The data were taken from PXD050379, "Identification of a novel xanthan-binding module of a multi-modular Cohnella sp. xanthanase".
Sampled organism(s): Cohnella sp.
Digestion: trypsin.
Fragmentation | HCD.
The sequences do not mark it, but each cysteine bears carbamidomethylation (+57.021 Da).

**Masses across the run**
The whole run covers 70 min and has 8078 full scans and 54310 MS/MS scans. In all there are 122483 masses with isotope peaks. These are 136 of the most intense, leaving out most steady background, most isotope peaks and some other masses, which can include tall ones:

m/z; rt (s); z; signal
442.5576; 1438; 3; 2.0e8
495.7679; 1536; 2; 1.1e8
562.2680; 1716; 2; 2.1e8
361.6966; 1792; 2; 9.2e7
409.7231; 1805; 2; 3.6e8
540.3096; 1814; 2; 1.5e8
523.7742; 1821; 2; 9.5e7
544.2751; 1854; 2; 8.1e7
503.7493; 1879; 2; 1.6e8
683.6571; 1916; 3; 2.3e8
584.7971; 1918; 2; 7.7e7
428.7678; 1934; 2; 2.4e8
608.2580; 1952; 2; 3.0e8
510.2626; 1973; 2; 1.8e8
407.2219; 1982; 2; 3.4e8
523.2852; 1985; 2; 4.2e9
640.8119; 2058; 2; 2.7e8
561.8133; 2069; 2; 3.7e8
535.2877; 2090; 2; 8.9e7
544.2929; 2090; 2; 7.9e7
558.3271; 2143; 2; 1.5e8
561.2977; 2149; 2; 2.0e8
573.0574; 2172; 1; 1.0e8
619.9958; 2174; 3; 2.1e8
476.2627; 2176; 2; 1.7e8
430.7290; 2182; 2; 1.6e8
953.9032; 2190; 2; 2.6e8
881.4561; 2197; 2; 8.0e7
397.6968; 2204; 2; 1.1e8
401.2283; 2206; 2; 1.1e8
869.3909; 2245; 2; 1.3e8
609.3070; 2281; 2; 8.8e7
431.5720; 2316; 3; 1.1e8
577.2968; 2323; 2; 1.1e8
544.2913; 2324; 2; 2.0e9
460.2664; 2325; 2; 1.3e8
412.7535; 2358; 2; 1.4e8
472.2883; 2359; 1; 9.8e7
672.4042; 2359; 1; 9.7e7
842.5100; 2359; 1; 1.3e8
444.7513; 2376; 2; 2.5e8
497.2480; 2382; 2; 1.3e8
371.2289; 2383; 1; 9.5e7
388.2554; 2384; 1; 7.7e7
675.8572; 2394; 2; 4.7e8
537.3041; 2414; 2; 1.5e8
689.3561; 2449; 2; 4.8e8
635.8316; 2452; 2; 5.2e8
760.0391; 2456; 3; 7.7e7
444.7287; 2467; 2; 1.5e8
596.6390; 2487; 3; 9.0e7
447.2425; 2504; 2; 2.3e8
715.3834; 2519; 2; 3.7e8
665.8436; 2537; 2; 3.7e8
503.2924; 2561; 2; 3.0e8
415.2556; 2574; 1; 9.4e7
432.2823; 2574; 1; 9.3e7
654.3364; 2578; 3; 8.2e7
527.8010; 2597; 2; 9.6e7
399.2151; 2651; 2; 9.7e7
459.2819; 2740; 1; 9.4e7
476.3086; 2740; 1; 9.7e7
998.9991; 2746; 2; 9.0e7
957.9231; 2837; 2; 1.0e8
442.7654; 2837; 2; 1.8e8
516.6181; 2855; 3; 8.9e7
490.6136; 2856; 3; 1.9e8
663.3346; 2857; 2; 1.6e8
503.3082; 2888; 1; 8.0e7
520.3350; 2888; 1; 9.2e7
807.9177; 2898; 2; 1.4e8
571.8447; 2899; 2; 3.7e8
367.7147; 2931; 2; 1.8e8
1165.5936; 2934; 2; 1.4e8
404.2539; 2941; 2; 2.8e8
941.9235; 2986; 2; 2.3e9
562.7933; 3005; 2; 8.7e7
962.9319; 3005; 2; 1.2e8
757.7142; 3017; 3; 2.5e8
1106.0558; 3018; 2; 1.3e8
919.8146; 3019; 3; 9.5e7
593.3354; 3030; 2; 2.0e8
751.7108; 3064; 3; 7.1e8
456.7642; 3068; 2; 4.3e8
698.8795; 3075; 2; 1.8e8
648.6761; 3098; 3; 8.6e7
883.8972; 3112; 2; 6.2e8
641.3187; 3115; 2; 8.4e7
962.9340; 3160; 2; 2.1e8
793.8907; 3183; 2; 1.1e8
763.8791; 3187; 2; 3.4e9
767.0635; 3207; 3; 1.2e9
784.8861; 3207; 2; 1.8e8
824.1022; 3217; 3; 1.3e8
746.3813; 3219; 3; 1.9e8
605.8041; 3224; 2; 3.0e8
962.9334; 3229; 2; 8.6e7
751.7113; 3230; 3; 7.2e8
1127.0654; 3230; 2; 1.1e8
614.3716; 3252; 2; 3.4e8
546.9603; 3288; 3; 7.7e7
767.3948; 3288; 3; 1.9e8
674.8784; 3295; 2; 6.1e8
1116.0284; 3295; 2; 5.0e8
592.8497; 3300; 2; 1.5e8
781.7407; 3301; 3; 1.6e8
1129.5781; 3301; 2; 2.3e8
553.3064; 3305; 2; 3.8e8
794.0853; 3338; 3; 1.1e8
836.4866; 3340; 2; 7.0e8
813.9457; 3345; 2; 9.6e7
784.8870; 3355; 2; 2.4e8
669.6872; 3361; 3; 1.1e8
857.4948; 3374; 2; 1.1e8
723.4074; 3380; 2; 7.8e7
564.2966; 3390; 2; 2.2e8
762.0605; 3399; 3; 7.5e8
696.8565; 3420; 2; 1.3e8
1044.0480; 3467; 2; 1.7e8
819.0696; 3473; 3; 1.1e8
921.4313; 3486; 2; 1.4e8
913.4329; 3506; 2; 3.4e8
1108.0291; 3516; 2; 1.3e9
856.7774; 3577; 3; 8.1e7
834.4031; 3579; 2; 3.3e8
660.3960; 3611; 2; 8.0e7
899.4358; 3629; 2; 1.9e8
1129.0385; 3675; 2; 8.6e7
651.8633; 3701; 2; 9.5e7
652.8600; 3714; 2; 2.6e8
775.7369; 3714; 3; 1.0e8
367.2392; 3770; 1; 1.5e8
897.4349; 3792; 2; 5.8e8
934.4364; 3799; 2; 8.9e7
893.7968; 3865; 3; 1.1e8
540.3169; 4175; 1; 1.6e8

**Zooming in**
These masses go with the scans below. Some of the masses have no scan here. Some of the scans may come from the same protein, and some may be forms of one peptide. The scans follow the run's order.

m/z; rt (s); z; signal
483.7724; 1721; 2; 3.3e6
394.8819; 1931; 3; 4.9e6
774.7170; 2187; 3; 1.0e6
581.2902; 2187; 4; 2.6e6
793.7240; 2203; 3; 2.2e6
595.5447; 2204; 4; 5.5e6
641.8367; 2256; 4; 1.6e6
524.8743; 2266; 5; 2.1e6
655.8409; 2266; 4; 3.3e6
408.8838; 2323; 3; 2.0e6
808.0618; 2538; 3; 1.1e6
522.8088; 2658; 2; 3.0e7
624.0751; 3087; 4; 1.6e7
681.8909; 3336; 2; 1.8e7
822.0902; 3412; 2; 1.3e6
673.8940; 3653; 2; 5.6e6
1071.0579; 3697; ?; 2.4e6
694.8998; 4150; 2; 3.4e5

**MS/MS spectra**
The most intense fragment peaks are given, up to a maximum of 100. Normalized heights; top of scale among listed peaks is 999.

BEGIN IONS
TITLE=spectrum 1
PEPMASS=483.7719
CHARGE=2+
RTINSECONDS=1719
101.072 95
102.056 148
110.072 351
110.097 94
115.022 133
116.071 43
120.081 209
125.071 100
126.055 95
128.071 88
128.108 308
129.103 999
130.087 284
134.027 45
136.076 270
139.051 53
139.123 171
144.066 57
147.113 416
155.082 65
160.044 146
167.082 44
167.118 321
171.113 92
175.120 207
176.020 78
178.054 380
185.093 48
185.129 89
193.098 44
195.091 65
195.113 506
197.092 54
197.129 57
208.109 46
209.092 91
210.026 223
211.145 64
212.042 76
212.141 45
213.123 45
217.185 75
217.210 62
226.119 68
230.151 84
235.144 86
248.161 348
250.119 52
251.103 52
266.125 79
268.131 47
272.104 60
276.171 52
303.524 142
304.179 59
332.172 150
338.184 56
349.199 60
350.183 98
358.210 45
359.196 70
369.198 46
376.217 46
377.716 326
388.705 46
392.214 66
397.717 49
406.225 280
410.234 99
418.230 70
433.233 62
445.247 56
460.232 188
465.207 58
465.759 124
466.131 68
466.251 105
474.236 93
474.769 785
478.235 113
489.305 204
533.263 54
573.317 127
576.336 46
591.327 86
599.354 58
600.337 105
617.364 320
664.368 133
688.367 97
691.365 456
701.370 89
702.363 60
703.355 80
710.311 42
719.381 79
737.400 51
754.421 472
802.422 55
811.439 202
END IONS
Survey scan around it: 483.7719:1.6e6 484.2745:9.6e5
Identified fragments: 101.072 [Q immonium], 110.072 [H immonium], 128.108 [a1+], 129.103 [y1-H2O+], 130.087 [y1-NH3+], 147.113 [y1+], 185.129 [a2+], 195.113 [b2-H2O+], 213.123 [b2+], 230.151 [y2-H2O+], 248.161 [y2+], 266.125 [int HQ], 332.172 [b3-H2O+], 350.183 [b3+], 358.210 [y3-H2O+], 359.196 [y3-NH3+], 369.198 [y6-NH3++], 376.217 [y3+], 377.716 [y6++], 397.717 [y7-NH3++], 406.225 [y7++], 460.232 [b4-H2O+], 474.769 [precursor-H2O++], 478.235 [b4+], 489.305 [y4+], 573.317 [b5-H2O+], 591.327 [b5+], 599.354 [y5-H2O+], 600.337 [y5-NH3+], 617.364 [y5+], 701.370 [b6-H2O+], 702.363 [b6-NH3+], 719.381 [b6+], 737.400 [y6-NH3+], 754.421 [y6+], 802.422 [b7-H2O+], 811.439 [y7+]
Top candidate: (ac)-LGHQLQTK [moderate, 80%]; alternatively anything else [very low, 20%]

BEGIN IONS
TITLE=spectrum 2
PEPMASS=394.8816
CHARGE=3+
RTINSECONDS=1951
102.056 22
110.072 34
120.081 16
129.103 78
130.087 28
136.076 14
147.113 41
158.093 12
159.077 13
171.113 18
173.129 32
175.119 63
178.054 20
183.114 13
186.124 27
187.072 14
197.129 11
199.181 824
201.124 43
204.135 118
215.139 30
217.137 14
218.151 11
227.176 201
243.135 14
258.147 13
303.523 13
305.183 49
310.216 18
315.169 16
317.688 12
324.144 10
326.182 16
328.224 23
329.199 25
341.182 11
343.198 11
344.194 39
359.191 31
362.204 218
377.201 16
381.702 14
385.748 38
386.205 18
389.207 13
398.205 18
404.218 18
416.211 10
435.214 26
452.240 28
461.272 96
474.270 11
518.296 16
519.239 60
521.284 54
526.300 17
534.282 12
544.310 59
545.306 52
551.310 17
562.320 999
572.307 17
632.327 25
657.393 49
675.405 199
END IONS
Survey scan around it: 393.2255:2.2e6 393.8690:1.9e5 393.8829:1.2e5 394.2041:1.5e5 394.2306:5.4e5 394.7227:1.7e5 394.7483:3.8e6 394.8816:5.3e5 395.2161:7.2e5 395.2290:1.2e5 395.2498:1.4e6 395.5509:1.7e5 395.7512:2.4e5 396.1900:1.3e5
Identified fragments: 102.056 [E immonium], 110.072 [H immonium], 129.103 [y1-H2O+], 130.087 [y1-NH3+], 147.113 [y1+], 158.093 [b2++], 186.124 [y2-H2O+], 204.135 [y2+], 315.169 [y3-H2O+], 381.702 [b6-NH3++], 386.205 [y4-H2O+], 389.207 [precursor-NH3+++], 404.218 [y4+], 435.214 [b3-NH3+], 452.240 [b3+], 519.239 [y5+], 534.282 [b4-NH3+], 551.310 [b4+], 632.327 [y6+]
Top candidate: KWHVIDAEGK [high, 90%]

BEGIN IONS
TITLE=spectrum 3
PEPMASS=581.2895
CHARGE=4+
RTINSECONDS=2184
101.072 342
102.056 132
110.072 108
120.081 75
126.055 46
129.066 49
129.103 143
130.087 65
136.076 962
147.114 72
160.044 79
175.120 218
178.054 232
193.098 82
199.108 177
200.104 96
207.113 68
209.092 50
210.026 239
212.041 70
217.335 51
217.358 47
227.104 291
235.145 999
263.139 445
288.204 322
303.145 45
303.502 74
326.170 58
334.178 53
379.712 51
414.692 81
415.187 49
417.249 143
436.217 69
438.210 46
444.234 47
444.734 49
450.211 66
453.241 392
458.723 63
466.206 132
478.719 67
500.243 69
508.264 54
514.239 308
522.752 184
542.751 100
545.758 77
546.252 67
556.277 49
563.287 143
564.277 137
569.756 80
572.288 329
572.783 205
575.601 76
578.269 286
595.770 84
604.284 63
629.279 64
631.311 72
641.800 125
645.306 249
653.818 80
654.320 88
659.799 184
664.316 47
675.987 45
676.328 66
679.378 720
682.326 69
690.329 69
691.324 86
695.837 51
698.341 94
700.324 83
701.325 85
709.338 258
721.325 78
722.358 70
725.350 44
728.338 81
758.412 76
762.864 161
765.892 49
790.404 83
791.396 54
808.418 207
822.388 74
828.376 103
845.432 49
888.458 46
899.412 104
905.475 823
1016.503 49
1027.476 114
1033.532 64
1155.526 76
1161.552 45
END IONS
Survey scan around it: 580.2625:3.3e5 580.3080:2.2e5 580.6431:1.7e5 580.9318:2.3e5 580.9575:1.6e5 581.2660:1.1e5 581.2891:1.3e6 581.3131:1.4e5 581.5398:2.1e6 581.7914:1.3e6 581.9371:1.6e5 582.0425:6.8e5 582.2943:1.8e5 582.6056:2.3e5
Identified fragments: 101.072 [Q immonium], 102.056 [E immonium], 110.072 [H immonium], 129.066 [int AG], 136.076 [Y immonium], 175.120 [y1+], 199.108 [int PE-CO], 200.104 [int QA], 209.092 [int PE-H2O], 227.104 [int PE], 235.145 [a2+], 263.139 [b2+], 288.204 [y2+], 326.170 [int PEV], 334.178 [b3+], 417.249 [y3+], 444.234 [y7-H2O++], 444.734 [y7-H2O++ isotope], 453.241 [y7++], 508.264 [y8-H2O++], 545.758 [b10++], 563.287 [y4-NH3+], 572.288 [y9-H2O++], 572.783 [y9-NH3++], 645.306 [b12++], 679.378 [y5+], 690.329 [int PHQAQQ], 700.324 [b13-H2O++], 709.338 [b13++], 728.338 [b7+], 790.404 [y6-H2O+], 791.396 [y6-NH3+], 808.418 [y6+], 822.388 [b15++], 905.475 [y7+], 1016.503 [y8-NH3+], 1033.532 [y8+], 1161.552 [b11+]
Top candidate: VYAGAEHPHQAQQPEVYELR [very high, 99%]

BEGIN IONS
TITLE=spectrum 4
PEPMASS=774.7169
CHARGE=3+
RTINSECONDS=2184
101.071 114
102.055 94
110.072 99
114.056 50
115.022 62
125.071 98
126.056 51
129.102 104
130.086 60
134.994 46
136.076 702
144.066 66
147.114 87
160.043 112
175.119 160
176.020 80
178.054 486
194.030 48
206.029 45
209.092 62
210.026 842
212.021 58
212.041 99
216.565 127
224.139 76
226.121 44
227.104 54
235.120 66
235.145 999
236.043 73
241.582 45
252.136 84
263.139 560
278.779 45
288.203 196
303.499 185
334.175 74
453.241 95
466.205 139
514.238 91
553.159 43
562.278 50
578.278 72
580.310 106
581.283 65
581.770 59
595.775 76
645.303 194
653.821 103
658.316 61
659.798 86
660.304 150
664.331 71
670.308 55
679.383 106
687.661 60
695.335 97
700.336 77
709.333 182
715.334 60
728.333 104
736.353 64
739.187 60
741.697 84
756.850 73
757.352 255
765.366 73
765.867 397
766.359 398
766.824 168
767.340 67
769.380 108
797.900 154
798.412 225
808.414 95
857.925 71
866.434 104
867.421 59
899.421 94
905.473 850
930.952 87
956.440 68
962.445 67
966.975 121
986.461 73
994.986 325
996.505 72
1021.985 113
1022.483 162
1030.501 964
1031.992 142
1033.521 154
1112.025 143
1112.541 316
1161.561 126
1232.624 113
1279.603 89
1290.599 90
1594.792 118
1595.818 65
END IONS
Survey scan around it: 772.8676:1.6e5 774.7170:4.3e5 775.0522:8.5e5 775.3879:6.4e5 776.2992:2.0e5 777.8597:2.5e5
Same neutral mass as scan 3, at another charge and at about the same time. Shared peaks include that scan's b13++, y1+, y2+, y5+, y6+, y7+, y7++ and y8+.
Identified fragments: 101.071 [Q immonium], 102.055 [E immonium], 110.072 [H immonium], 136.076 [Y immonium], 175.119 [y1+], 209.092 [int PE-H2O], 226.121 [int QP], 227.104 [int PE], 235.120 [int HP], 235.145 [a2+], 263.139 [b2+], 288.203 [y2+], 334.175 [b3+], 453.241 [y7++], 580.310 [y4+], 581.283 [b11++], 645.303 [b12++], 679.383 [y5+], 700.336 [b13-H2O++], 709.333 [b13++], 728.333 [b7+], 797.900 [y13++], 808.414 [y6+], 857.925 [y14-NH3++], 866.434 [y14++], 905.473 [y7+], 930.952 [y15++], 962.445 [b9+], 986.461 [y17-NH3++], 994.986 [y17++], 1021.985 [y18-NH3++], 1022.483 [y18-NH3++ isotope], 1030.501 [y18++], 1033.521 [y8+], 1112.025 [y19++], 1161.561 [b11+], 1232.624 [y10+], 1594.792 [y13+]
Top candidate: VYAGAEHPHQAQQPEVYELR [very high, 99%]

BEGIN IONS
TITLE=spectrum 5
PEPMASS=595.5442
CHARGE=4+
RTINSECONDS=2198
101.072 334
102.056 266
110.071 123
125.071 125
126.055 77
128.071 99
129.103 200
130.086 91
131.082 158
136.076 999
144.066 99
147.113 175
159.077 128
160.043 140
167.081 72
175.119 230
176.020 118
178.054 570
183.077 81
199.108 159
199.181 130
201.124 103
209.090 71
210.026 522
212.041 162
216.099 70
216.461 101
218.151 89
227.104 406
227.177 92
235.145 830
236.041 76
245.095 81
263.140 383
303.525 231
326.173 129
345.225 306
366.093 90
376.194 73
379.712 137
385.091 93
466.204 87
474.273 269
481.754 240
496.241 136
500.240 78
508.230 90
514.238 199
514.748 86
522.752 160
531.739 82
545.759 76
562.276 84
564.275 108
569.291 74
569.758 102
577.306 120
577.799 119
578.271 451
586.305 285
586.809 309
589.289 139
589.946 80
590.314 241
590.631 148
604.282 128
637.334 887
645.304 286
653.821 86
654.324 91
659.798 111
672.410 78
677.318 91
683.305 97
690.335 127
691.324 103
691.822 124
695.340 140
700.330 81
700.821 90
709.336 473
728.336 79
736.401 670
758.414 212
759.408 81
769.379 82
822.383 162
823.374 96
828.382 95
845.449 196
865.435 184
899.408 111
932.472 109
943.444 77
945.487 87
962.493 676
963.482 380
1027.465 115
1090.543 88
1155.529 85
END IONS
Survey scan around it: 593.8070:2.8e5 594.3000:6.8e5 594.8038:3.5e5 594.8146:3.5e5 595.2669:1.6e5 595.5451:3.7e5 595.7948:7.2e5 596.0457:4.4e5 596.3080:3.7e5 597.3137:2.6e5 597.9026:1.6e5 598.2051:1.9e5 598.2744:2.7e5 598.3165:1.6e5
Relative to scan 3, the neutral mass is about 57.02 Da heavier. Shared peaks include that scan's b2+, b7+, b10++, b12++, b13++ and b15++. Shifted by that mass: scan 3's y2+ to 345.225 (y3+ here), y3+ to 474.273 (y4+ here), y5+ to 736.401 (y6+ here), y6+ to 865.435 (y7+ here), y7+ to 962.493 (y8+ here).
Identified fragments: 101.072 [Q immonium], 102.056 [E immonium], 110.071 [H immonium], 136.076 [Y immonium], 235.145 [a2+], 263.140 [b2+], 326.173 [int PEV], 345.225 [y3+], 474.273 [y4+], 481.754 [y8++], 500.240 [int HPHQ], 545.759 [b10++], 562.276 [int PHQAQ], 637.334 [y5+], 645.304 [b12++], 690.335 [int PHQAQQ], 700.330 [b13-H2O++], 700.821 [b13-NH3++], 709.336 [b13++], 728.336 [b7+], 736.401 [y6+], 769.379 [y13-NH3++], 822.383 [b15++], 865.435 [y7+], 962.493 [y8+], 1090.543 [y9+]
Top candidate: VYAGAEHPHQAQQPEVYELRG [very high, 99%]

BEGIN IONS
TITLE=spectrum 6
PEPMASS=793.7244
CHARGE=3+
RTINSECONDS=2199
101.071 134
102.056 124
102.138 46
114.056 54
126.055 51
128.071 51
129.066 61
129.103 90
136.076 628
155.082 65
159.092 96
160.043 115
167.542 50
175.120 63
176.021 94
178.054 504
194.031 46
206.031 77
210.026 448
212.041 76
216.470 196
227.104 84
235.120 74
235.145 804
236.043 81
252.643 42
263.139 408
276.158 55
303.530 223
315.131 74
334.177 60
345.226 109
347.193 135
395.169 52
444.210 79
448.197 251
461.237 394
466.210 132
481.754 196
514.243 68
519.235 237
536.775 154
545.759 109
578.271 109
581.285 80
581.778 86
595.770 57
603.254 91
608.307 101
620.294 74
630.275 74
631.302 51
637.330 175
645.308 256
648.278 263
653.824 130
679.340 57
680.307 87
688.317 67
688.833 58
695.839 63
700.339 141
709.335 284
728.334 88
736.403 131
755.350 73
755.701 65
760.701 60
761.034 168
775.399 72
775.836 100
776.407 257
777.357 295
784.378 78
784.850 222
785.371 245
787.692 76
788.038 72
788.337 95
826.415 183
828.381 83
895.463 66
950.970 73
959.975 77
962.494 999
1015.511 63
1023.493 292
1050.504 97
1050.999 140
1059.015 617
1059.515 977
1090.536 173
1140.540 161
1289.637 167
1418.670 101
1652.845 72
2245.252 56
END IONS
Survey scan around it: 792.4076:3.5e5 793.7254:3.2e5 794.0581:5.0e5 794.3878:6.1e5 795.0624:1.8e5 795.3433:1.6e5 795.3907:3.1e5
The same neutral mass as scan 5, in a different charge state and at about the same time. Recurring here: that scan's b12++, b13++, y3+, y5+, y6+, y8+, y8++ and y9+.
Identified fragments: 101.071 [Q immonium], 102.056 [E immonium], 129.066 [int AG], 136.076 [Y immonium], 227.104 [int PE], 235.120 [int HP], 235.145 [a2+], 263.139 [b2+], 334.177 [b3+], 345.226 [y3+], 395.169 [int GAEH], 481.754 [y8++], 536.775 [y9-H2O++], 545.759 [b10++], 581.285 [b11++], 620.294 [y5-NH3+], 637.330 [y5+], 645.308 [b12++], 700.339 [b13-H2O++], 709.335 [b13++], 728.334 [b7+], 736.403 [y6+], 760.701 [y20+++], 788.038 [precursor-NH3+++], 826.415 [y14++], 962.494 [y8+], 1023.493 [y18++], 1050.504 [y19-NH3++], 1050.999 [y19-NH3++ isotope], 1059.015 [y19++], 1059.515 [y19++ isotope], 1090.536 [y9+], 1140.540 [y20++], 1289.637 [y11+]
Top candidate: VYAGAEHPHQAQQPEVYELRG [very high, 99%]

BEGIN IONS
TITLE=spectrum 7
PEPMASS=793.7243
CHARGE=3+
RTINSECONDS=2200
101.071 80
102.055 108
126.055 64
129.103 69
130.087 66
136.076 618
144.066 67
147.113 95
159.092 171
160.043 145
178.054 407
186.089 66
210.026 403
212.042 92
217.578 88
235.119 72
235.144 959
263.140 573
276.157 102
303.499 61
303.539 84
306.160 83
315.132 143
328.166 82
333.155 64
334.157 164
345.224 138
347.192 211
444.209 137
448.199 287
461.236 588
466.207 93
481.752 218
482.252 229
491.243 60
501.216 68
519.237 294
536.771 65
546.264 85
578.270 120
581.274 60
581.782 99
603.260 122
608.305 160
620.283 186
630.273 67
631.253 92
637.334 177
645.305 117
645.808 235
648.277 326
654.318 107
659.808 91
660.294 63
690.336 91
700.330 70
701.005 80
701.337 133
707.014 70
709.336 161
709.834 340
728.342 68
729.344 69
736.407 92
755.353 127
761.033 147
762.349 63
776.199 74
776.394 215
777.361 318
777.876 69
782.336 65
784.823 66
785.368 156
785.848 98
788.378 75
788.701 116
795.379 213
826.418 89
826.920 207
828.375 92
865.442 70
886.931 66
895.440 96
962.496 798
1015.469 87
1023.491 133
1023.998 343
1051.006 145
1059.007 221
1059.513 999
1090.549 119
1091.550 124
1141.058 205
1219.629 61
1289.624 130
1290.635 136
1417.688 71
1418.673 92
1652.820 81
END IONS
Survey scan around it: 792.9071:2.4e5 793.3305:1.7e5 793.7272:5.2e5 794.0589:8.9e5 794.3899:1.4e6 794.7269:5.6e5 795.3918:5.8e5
The same precursor as scan 6 and at about the same time. Recurring here: that scan's y5+, y6+, y8+, y8++, y9+, y14++, y18++ and y19++.
Identified fragments: 101.071 [Q immonium], 102.055 [E immonium], 136.076 [Y immonium], 235.144 [a2+], 263.140 [b2+], 345.224 [y3+], 481.752 [y8++], 482.252 [y8++ isotope], 536.771 [y9-H2O++], 581.274 [b11++], 637.334 [y5+], 645.305 [b12++], 690.336 [int PHQAQQ], 700.330 [b13-H2O++], 709.336 [b13++], 728.342 [b7+], 736.407 [y6+], 777.876 [y13++], 826.418 [y14++], 865.442 [y7+], 962.496 [y8+], 1023.491 [y18++], 1059.007 [y19++], 1090.549 [y9+], 1091.550 [y9+ isotope], 1289.624 [b12+], 1290.635 [b12+ isotope], 1417.688 [b13+]
Top candidate: VYAGAEHPHQAQQPEVYELRG [very high, 99%]

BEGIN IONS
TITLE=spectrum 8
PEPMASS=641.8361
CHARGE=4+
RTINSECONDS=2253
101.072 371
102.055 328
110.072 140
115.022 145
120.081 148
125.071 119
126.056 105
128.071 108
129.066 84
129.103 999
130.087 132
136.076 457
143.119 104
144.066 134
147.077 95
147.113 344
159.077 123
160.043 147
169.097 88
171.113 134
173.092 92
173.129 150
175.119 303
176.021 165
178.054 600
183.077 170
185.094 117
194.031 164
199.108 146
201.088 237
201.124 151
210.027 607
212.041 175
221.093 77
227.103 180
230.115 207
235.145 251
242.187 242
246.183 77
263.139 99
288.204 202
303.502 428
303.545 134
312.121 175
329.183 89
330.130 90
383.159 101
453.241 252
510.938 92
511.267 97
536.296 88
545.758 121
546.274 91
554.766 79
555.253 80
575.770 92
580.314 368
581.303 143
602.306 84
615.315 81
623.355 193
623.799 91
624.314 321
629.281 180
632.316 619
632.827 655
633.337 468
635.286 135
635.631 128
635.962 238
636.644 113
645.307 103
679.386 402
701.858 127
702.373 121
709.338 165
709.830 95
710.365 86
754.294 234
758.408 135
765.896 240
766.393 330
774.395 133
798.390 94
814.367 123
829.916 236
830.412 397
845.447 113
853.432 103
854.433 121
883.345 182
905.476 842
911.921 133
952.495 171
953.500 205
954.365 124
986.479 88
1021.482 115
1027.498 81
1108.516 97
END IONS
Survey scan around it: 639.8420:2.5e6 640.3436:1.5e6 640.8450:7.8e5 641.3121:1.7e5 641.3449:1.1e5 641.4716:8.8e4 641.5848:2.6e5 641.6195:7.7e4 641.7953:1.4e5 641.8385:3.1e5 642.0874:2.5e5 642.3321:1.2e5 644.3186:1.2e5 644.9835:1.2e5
Identified fragments: 101.072 [Q immonium], 102.055 [E immonium], 110.072 [H immonium], 136.076 [Y immonium], 175.119 [y1+], 242.187 [b2+], 288.204 [y2+], 453.241 [y7++], 510.938 [b14+++], 511.267 [b14+++ isotope], 580.314 [y4+], 581.303 [y9++], 602.306 [b11++], 679.386 [y5+], 701.858 [b13++], 765.896 [b14++], 766.393 [b14++ isotope], 829.916 [b15++], 830.412 [b15++ isotope], 905.476 [y7+], 952.495 [b9-NH3+], 953.500 [b9-NH3+ isotope], 986.479 [y17-NH3++], 1021.482 [y18-H2O++]
Top candidate: LKVYAGAEHPHQAQQPEVYELR as its M+1 isotope [high, 85%]; alternatively anything else [very low, 15%]

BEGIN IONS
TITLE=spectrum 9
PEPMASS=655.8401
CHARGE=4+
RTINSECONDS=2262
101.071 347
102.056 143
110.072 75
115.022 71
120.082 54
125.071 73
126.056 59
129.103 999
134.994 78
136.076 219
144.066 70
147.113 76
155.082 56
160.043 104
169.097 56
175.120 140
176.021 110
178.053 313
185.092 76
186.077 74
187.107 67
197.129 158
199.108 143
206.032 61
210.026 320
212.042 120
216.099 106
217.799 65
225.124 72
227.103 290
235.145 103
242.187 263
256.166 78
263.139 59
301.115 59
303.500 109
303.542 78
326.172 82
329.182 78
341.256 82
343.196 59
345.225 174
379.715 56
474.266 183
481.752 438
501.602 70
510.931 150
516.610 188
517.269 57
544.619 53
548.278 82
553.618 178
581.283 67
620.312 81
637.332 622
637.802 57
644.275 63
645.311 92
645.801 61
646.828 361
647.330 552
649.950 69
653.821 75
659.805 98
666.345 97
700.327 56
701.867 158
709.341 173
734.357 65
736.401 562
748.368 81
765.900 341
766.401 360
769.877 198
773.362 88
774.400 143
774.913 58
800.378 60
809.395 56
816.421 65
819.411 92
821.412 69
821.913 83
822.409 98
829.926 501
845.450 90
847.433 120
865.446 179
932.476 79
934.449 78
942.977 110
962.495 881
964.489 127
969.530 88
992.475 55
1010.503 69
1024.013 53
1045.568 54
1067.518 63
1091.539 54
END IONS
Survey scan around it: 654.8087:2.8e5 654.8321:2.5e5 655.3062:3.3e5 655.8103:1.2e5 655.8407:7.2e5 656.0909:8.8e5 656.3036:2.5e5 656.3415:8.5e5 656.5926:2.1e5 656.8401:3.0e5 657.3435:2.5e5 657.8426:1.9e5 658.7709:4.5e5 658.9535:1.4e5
Against scan 6, the neutral mass is about 241.18 Da heavier. Recurring here: scan 6's y3+, y5+, y6+, y8+ and y8++. Shifted by that mass, divided by the ion's charge: that scan's b7+ to 969.530 (b9+ here), b10++ to 666.345 (b12++ here), b11++ to 701.867 (b13++ here), b12++ to 765.900 (b14++ here), b13++ to 829.926 (b15++ here).
Identified fragments: 101.071 [Q immonium], 102.056 [E immonium], 110.072 [H immonium], 136.076 [Y immonium], 242.187 [b2+], 326.172 [int PEV], 341.256 [b3+], 345.225 [y3+], 474.266 [y4+], 481.752 [y8++], 510.931 [b14+++], 553.618 [b15+++], 620.312 [y5-NH3+], 637.332 [y5+], 666.345 [b12++], 701.867 [b13++], 736.401 [y6+], 765.900 [b14++], 766.401 [b14++ isotope], 821.412 [b15-NH3++], 821.913 [b15-NH3++ isotope], 822.409 [b15-NH3++ 2nd isotope], 829.926 [b15++], 847.433 [y7-H2O+], 865.446 [y7+], 934.449 [b17-NH3++], 942.977 [b17++], 962.495 [y8+], 969.530 [b9+]
Top candidate: LKVYAGAEHPHQAQQPEVYELRG [very high, 99%]

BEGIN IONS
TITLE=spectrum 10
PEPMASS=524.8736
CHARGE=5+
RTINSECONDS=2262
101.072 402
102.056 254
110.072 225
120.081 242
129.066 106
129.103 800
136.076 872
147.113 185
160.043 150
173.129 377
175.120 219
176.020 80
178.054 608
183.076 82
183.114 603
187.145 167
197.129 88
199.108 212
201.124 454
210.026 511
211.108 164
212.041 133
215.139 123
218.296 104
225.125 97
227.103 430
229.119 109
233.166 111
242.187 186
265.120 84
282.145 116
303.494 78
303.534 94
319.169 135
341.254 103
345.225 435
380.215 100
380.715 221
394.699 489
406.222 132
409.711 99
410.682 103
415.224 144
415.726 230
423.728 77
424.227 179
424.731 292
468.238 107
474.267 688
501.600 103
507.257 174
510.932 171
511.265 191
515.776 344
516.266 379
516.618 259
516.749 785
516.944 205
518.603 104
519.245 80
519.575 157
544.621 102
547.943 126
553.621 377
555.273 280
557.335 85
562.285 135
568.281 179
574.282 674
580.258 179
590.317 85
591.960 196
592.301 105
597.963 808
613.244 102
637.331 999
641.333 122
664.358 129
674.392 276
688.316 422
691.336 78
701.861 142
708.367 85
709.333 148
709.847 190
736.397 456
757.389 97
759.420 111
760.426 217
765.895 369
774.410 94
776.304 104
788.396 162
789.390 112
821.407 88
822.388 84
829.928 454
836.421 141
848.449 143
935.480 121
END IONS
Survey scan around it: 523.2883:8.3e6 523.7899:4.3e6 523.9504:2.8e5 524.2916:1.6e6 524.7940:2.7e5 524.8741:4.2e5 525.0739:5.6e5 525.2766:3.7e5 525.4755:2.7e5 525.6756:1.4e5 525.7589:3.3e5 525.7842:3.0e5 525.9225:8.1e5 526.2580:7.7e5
The same neutral mass as scan 9, at another charge and at about the same time. Recurring here: scan 9's b14++, b14+++, b15++, b15+++, y3+, y4+, y5+ and y6+.
Identified fragments: 101.072 [Q immonium], 102.056 [E immonium], 110.072 [H immonium], 136.076 [Y immonium], 242.187 [b2+], 319.169 [y5++], 341.254 [b3+], 345.225 [y3+], 474.267 [y4+], 510.932 [b14+++], 511.265 [b14+++ isotope], 553.621 [b15+++], 637.331 [y5+], 701.861 [b13++], 736.397 [y6+], 757.389 [b14-NH3++], 765.895 [b14++], 821.407 [b15-NH3++], 829.928 [b15++], 836.421 [y22+++]
Top candidate: LKVYAGAEHPHQAQQPEVYELRG [high, 90%]

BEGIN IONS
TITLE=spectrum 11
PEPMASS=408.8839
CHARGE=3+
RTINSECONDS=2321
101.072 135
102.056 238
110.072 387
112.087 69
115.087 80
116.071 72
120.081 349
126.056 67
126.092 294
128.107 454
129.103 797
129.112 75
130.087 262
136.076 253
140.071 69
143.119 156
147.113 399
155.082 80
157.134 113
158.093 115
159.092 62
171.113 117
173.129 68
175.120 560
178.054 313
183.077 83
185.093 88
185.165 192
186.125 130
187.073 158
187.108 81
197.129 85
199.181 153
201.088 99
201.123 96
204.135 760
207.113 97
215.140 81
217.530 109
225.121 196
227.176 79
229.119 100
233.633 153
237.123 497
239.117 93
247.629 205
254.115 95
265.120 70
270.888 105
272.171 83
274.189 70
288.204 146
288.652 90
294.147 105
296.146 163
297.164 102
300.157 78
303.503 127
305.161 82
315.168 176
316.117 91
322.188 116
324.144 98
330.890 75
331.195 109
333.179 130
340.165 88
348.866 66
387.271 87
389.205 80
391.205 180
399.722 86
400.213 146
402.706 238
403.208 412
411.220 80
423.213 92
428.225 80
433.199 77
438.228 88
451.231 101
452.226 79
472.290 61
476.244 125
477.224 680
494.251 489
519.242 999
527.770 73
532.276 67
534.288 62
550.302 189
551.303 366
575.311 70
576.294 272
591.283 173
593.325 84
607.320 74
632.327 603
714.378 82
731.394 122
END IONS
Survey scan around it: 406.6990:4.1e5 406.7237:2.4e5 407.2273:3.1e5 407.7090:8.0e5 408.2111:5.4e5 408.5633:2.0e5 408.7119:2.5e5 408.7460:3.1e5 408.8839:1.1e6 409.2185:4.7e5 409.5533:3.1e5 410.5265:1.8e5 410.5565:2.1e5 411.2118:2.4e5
Relative to scan 2, this peptide measures about 42.01 Da heavier. Shared peaks include that scan's y1+, y2+, y5+ and y6+. Shifted by that mass: scan 2's b3+ to 494.251, b4+ to 593.325.
Identified fragments: 102.056 [E immonium], 110.072 [H immonium], 129.103 [y1-H2O+], 130.087 [y1-NH3+], 143.119 [a1+], 147.113 [y1+], 159.092 [W immonium], 171.113 [b1+], 183.077 [int AE-H2O], 186.125 [y2-H2O+], 187.073 [int DA], 187.108 [y2-NH3+], 201.088 [int AE], 201.123 [int ID-CO], 204.135 [y2+], 229.119 [int ID], 239.117 [b3-NH3++], 247.629 [b3++], 288.652 [b4-NH3++], 297.164 [b4++], 300.157 [int IDA], 315.168 [y3-H2O+], 316.117 [int DAE], 324.144 [int WH], 333.179 [y3+], 340.165 [b2-NH3+], 402.706 [b6-NH3++], 403.208 [precursor-NH3+++], 411.220 [b6++], 423.213 [int WHV], 438.228 [b7-NH3++], 476.244 [b3-H2O+], 477.224 [b3-NH3+], 494.251 [b3+], 519.242 [y5+], 527.770 [y9++], 575.311 [b4-H2O+], 576.294 [b4-NH3+], 593.325 [b4+], 632.327 [y6+], 731.394 [y7+]
Top candidate: (ac)-KWHVIDAEGK [high, 90%]

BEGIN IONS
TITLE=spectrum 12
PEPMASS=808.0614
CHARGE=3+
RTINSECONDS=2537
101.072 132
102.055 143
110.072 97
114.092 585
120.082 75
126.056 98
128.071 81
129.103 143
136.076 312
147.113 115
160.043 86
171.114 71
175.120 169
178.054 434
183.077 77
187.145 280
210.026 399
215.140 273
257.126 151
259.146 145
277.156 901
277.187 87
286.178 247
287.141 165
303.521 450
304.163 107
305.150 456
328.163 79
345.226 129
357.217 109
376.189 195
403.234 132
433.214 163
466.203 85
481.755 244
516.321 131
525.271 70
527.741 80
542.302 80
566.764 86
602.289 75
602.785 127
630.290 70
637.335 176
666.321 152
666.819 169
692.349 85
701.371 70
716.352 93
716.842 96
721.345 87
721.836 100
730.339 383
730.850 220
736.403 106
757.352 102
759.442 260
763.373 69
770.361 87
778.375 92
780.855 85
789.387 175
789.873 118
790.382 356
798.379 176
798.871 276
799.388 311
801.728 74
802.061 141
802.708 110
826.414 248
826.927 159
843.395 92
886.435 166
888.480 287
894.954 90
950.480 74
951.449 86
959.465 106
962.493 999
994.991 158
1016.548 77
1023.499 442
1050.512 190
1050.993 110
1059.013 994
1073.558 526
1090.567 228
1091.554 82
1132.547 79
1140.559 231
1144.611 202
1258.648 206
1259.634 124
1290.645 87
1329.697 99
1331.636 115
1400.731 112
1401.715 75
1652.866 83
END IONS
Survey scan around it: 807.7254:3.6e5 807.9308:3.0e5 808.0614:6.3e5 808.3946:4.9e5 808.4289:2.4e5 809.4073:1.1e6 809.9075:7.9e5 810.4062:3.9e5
Compared with scan 6, the neutral mass is about 43.01 Da heavier. The peaks in common include scan 6's y5+, y6+, y8+, y8++, y14++, y18++, y19++ and y20++. Moved by the same mass, divided by the ion's charge: scan 6's b11++ to 602.785, b12++ to 666.819, b13++ to 730.850.
Identified fragments: 101.072 [Q immonium], 102.055 [E immonium], 110.072 [H immonium], 136.076 [Y immonium], 328.163 [int QAQ], 345.226 [y3+], 481.755 [y8++], 602.785 [b11++], 637.335 [y5+], 666.819 [b12++], 721.836 [b13-H2O++], 730.850 [b13++], 736.403 [y6+], 770.361 [b14-H2O++], 802.061 [precursor-H2O+++], 826.414 [y14++], 886.435 [y15-NH3++], 894.954 [y15++], 950.480 [y16-H2O++], 959.465 [y16++], 962.493 [y8+], 994.991 [y17++], 1023.499 [y18++], 1050.512 [y19-NH3++], 1059.013 [y19++], 1090.567 [y9+], 1140.559 [y20++]
Top candidate: (carb)-VYAGAEHPHQAQQPEVYELRG [moderate, 70%]; alternatively anything else [very low, 30%]

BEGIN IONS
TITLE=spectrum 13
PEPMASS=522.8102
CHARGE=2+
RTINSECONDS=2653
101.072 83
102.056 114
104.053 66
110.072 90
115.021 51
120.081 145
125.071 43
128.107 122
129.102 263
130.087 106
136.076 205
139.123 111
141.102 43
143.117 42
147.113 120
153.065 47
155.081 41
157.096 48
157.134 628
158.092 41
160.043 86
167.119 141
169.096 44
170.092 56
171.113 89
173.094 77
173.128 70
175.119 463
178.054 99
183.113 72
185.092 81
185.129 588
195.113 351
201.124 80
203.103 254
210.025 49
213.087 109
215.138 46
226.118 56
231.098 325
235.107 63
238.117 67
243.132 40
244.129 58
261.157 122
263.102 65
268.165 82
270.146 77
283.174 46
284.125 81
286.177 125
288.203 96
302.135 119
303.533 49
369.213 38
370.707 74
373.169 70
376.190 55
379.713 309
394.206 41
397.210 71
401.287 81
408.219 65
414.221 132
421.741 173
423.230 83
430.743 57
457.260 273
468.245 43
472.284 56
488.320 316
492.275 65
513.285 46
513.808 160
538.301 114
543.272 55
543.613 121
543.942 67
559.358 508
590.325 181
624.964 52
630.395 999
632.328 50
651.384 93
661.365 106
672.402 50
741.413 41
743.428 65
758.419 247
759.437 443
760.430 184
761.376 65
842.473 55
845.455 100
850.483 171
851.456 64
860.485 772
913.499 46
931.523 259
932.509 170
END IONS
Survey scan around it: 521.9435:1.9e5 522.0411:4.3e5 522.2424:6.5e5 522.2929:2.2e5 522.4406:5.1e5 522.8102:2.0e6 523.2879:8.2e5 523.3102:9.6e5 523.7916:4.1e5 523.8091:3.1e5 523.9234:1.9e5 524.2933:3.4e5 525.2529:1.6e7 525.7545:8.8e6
Identified fragments: 102.056 [E immonium], 155.081 [int AT-H2O], 157.134 [a2+], 158.092 [y1-NH3+], 167.119 [b2-H2O+], 173.094 [int AT], 173.128 [int SL-CO], 175.119 [y1+], 183.113 [int SL-H2O], 185.129 [b2+], 201.124 [int SL], 203.103 [int TE-CO], 213.087 [int TE-H2O], 231.098 [int TE], 268.165 [b3-H2O+], 284.125 [int ATE-H2O], 286.177 [b3+], 288.203 [y2+], 302.135 [int ATE], 373.169 [int ATEA], 397.210 [b4-H2O+], 401.287 [y3+], 421.741 [y8-H2O++], 430.743 [y8++], 457.260 [y9-H2O++], 468.245 [b5-H2O+], 488.320 [y4+], 559.358 [y5+], 630.395 [y6+], 759.437 [y7+], 842.473 [y8-H2O+], 860.485 [y8+], 931.523 [y9+]
Top candidate: LATEAASLIR [very high, 99%]

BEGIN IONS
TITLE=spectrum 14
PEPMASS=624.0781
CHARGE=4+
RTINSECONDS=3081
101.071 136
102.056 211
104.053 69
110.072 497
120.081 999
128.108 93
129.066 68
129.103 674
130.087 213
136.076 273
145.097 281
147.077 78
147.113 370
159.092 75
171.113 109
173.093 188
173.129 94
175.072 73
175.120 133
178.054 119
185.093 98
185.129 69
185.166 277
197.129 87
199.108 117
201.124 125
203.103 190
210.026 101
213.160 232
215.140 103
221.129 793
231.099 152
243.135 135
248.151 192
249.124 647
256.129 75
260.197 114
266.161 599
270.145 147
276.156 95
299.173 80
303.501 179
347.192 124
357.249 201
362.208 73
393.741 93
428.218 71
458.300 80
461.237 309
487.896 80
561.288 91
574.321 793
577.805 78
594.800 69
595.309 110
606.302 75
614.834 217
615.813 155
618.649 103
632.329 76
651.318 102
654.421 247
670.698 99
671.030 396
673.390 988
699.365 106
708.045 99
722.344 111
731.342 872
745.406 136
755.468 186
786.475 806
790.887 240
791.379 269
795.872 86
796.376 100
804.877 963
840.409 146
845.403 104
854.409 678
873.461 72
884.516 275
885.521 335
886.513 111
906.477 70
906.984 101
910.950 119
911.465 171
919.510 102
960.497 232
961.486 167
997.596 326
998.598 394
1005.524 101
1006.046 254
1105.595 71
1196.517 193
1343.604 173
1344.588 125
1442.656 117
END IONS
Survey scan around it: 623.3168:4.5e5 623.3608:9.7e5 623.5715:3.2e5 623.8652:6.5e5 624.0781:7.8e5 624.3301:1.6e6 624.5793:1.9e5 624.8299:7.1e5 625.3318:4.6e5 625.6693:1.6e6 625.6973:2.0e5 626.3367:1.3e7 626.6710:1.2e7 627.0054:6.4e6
Identified fragments: 102.056 [E immonium], 110.072 [H immonium], 120.081 [F immonium], 129.103 [y1-H2O+], 130.087 [y1-NH3+], 147.113 [y1+], 171.113 [int TP-CO], 185.166 [int VI-CO], 199.108 [int TP], 213.160 [int VI], 221.129 [int FT-CO], 248.151 [b2-H2O+], 249.124 [int FT], 266.161 [b2+], 276.156 [y2+], 299.173 [int INA], 347.192 [y3+], 393.741 [y7++], 428.218 [int INAE], 461.237 [y4+], 487.896 [b13+++], 574.321 [y5+], 594.800 [b10++], 673.390 [y6+], 722.344 [b13-H2O++], 731.342 [b13++], 786.475 [y7+], 795.872 [b14-H2O++], 796.376 [b14-H2O++ isotope], 804.877 [b14++], 845.403 [b15-H2O++], 854.409 [b15++], 910.950 [b16++], 960.497 [b17++]
Top candidate: HKPEFTPHVDTGDFVIVINAEK [very high, 99%]

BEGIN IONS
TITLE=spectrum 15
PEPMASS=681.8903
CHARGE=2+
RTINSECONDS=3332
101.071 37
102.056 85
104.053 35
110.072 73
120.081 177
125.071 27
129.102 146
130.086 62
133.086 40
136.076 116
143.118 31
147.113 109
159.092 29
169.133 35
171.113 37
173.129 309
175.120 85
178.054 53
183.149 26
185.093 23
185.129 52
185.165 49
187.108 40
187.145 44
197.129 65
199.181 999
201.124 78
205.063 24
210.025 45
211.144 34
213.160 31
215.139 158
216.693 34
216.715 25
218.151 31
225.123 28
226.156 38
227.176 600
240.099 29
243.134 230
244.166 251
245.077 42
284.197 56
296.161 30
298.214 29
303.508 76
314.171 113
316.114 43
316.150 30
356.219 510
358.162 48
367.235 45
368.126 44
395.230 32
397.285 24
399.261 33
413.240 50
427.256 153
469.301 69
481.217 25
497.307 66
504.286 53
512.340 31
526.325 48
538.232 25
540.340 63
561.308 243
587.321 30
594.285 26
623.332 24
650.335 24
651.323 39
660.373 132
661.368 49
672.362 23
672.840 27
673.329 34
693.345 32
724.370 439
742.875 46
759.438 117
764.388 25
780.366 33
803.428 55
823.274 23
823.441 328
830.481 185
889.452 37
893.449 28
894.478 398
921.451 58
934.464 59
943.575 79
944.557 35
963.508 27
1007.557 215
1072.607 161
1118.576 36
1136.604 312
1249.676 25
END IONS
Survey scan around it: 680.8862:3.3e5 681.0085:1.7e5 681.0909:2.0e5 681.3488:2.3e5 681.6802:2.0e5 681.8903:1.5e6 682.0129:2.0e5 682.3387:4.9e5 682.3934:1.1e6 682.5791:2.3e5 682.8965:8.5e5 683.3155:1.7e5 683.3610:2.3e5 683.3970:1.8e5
Identified fragments: 102.056 [E immonium], 104.053 [M immonium], 129.102 [y1-H2O+], 130.086 [y1-NH3+], 136.076 [Y immonium], 143.118 [int AV-CO], 147.113 [y1+], 171.113 [int AV], 183.149 [int LP-CO], 185.129 [int LA], 199.181 [a2+], 205.063 [int GM(ox)], 211.144 [int LP], 215.139 [int IE-CO], 225.123 [int IE-H2O], 226.156 [y2-H2O+], 227.176 [b2+], 243.134 [int IE], 244.166 [y2+], 284.197 [int LAV], 296.161 [int ELA-H2O], 314.171 [int ELA], 356.219 [b3+], 368.126 [int YGM(ox)], 413.240 [int ELAV], 427.256 [int IELA], 469.301 [b4+], 497.307 [y5-CH4SO+], 504.286 [y4+], 540.340 [b5+], 561.308 [y5+], 660.373 [y6-CH4SO+], 724.370 [y6+], 759.438 [y7-CH4SO+], 823.441 [y7+], 830.481 [y8-CH4SO+], 894.478 [y8+], 1007.557 [y9+], 1072.607 [y10-CH4SO+], 1136.604 [y10+]
Top candidate: IIELAVYGM(ox)LPK [very high, 99%]

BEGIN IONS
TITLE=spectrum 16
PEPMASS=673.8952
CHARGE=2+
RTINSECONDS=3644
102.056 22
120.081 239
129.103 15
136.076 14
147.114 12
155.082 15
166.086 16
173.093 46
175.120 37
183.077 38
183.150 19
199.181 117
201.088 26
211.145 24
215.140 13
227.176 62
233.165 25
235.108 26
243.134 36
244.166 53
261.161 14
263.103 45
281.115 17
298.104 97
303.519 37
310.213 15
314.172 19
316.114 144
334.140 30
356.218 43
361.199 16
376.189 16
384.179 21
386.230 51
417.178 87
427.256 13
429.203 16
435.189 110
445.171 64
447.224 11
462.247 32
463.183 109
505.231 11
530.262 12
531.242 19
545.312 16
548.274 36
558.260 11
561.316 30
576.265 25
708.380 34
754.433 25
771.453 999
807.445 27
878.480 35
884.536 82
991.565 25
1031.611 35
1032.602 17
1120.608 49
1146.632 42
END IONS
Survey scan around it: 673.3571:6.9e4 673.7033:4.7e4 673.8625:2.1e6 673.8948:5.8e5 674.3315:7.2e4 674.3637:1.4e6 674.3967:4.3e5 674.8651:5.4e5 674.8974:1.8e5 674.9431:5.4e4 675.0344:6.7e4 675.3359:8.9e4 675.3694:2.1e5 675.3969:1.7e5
Against scan 15, the neutral mass is about 15.99 Da lighter. Recurring here: that scan's b2+, b3+, y1+ and y2+. Shifted by that mass: scan 15's y5+ to 545.312, y6+ to 708.380, y7+ to 807.445, y8+ to 878.480, y9+ to 991.565.
Identified fragments: 102.056 [E immonium], 129.103 [y1-H2O+], 136.076 [Y immonium], 147.114 [y1+], 199.181 [a2+], 227.176 [b2+], 244.166 [y2+], 356.218 [b3+], 545.312 [y5+], 708.380 [y6+], 807.445 [y7+], 878.480 [y8+], 991.565 [y9+], 1120.608 [y10+]
Top candidate: IIELAVYGMLPK [high, 90%]

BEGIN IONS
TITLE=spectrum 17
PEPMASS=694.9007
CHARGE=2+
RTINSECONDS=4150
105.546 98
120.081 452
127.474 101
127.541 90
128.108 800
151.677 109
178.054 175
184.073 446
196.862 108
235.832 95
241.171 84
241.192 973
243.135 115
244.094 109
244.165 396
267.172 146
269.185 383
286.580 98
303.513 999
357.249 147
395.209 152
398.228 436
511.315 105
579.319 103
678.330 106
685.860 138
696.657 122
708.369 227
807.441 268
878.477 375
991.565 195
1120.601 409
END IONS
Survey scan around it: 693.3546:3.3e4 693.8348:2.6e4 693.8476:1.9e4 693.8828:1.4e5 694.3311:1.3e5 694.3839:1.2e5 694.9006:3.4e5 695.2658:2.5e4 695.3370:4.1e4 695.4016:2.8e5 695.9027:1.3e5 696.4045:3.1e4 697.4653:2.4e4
Relative to scan 16, the neutral mass is about 42.01 Da heavier. The peaks in common include scan 16's y2+, y6+, y7+, y8+, y9+ and y10+. Shifted by that mass: scan 16's b2+ to 269.185, b3+ to 398.228.
Identified fragments: 128.108 [a1+], 241.192 [a2+], 243.135 [int IE], 244.165 [y2+], 269.185 [b2+], 357.249 [y3+], 398.228 [b3+], 511.315 [b4+], 708.369 [y6+], 807.441 [y7+], 878.477 [y8+], 991.565 [y9+], 1120.601 [y10+]
Top candidate: (ac)-IIELAVYGMLPK [moderate, 75%]; alternatively anything else [very low, 25%]

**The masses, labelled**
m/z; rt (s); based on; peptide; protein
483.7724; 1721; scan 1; (ac)-LGHQLQTK (uncertain); rplM, if the peptide is right
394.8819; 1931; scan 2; KWHVIDAEGK; rplM
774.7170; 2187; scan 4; VYAGAEHPHQAQQPEVYELR; rplM
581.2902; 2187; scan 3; VYAGAEHPHQAQQPEVYELR; rplM
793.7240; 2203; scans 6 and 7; VYAGAEHPHQAQQPEVYELRG; rplM
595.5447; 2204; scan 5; VYAGAEHPHQAQQPEVYELRG; rplM
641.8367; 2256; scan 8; LKVYAGAEHPHQAQQPEVYELR as its M+1 isotope; rplM
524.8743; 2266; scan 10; LKVYAGAEHPHQAQQPEVYELRG; rplM
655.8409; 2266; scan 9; LKVYAGAEHPHQAQQPEVYELRG; rplM
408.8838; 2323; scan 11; (ac)-KWHVIDAEGK; rplM
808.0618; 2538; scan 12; (carb)-VYAGAEHPHQAQQPEVYELRG (uncertain); rplM, if the peptide is right
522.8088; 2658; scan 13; LATEAASLIR; rplM
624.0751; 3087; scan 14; HKPEFTPHVDTGDFVIVINAEK; rplM
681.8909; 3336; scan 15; IIELAVYGM(ox)LPK; rplM
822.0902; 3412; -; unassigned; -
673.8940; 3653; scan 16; IIELAVYGMLPK; rplM
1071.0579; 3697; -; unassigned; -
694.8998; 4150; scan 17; (ac)-IIELAVYGMLPK (uncertain); rplM, if the peptide is right

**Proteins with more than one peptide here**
- Scans 2, 3, 4, 5, 6, 7, 8, 9, 10, 11, 13, 14, 15 and 16: 8 peptides of Large ribosomal subunit protein uL13 (rplM, A0ABT6T9B7, Cohnella hashimotonis). These scans cover residues 15-24, 29-38, 41-62, 101-112 and 123-145 of its 145 residues. Scans 1, 12 and 17 may belong here too.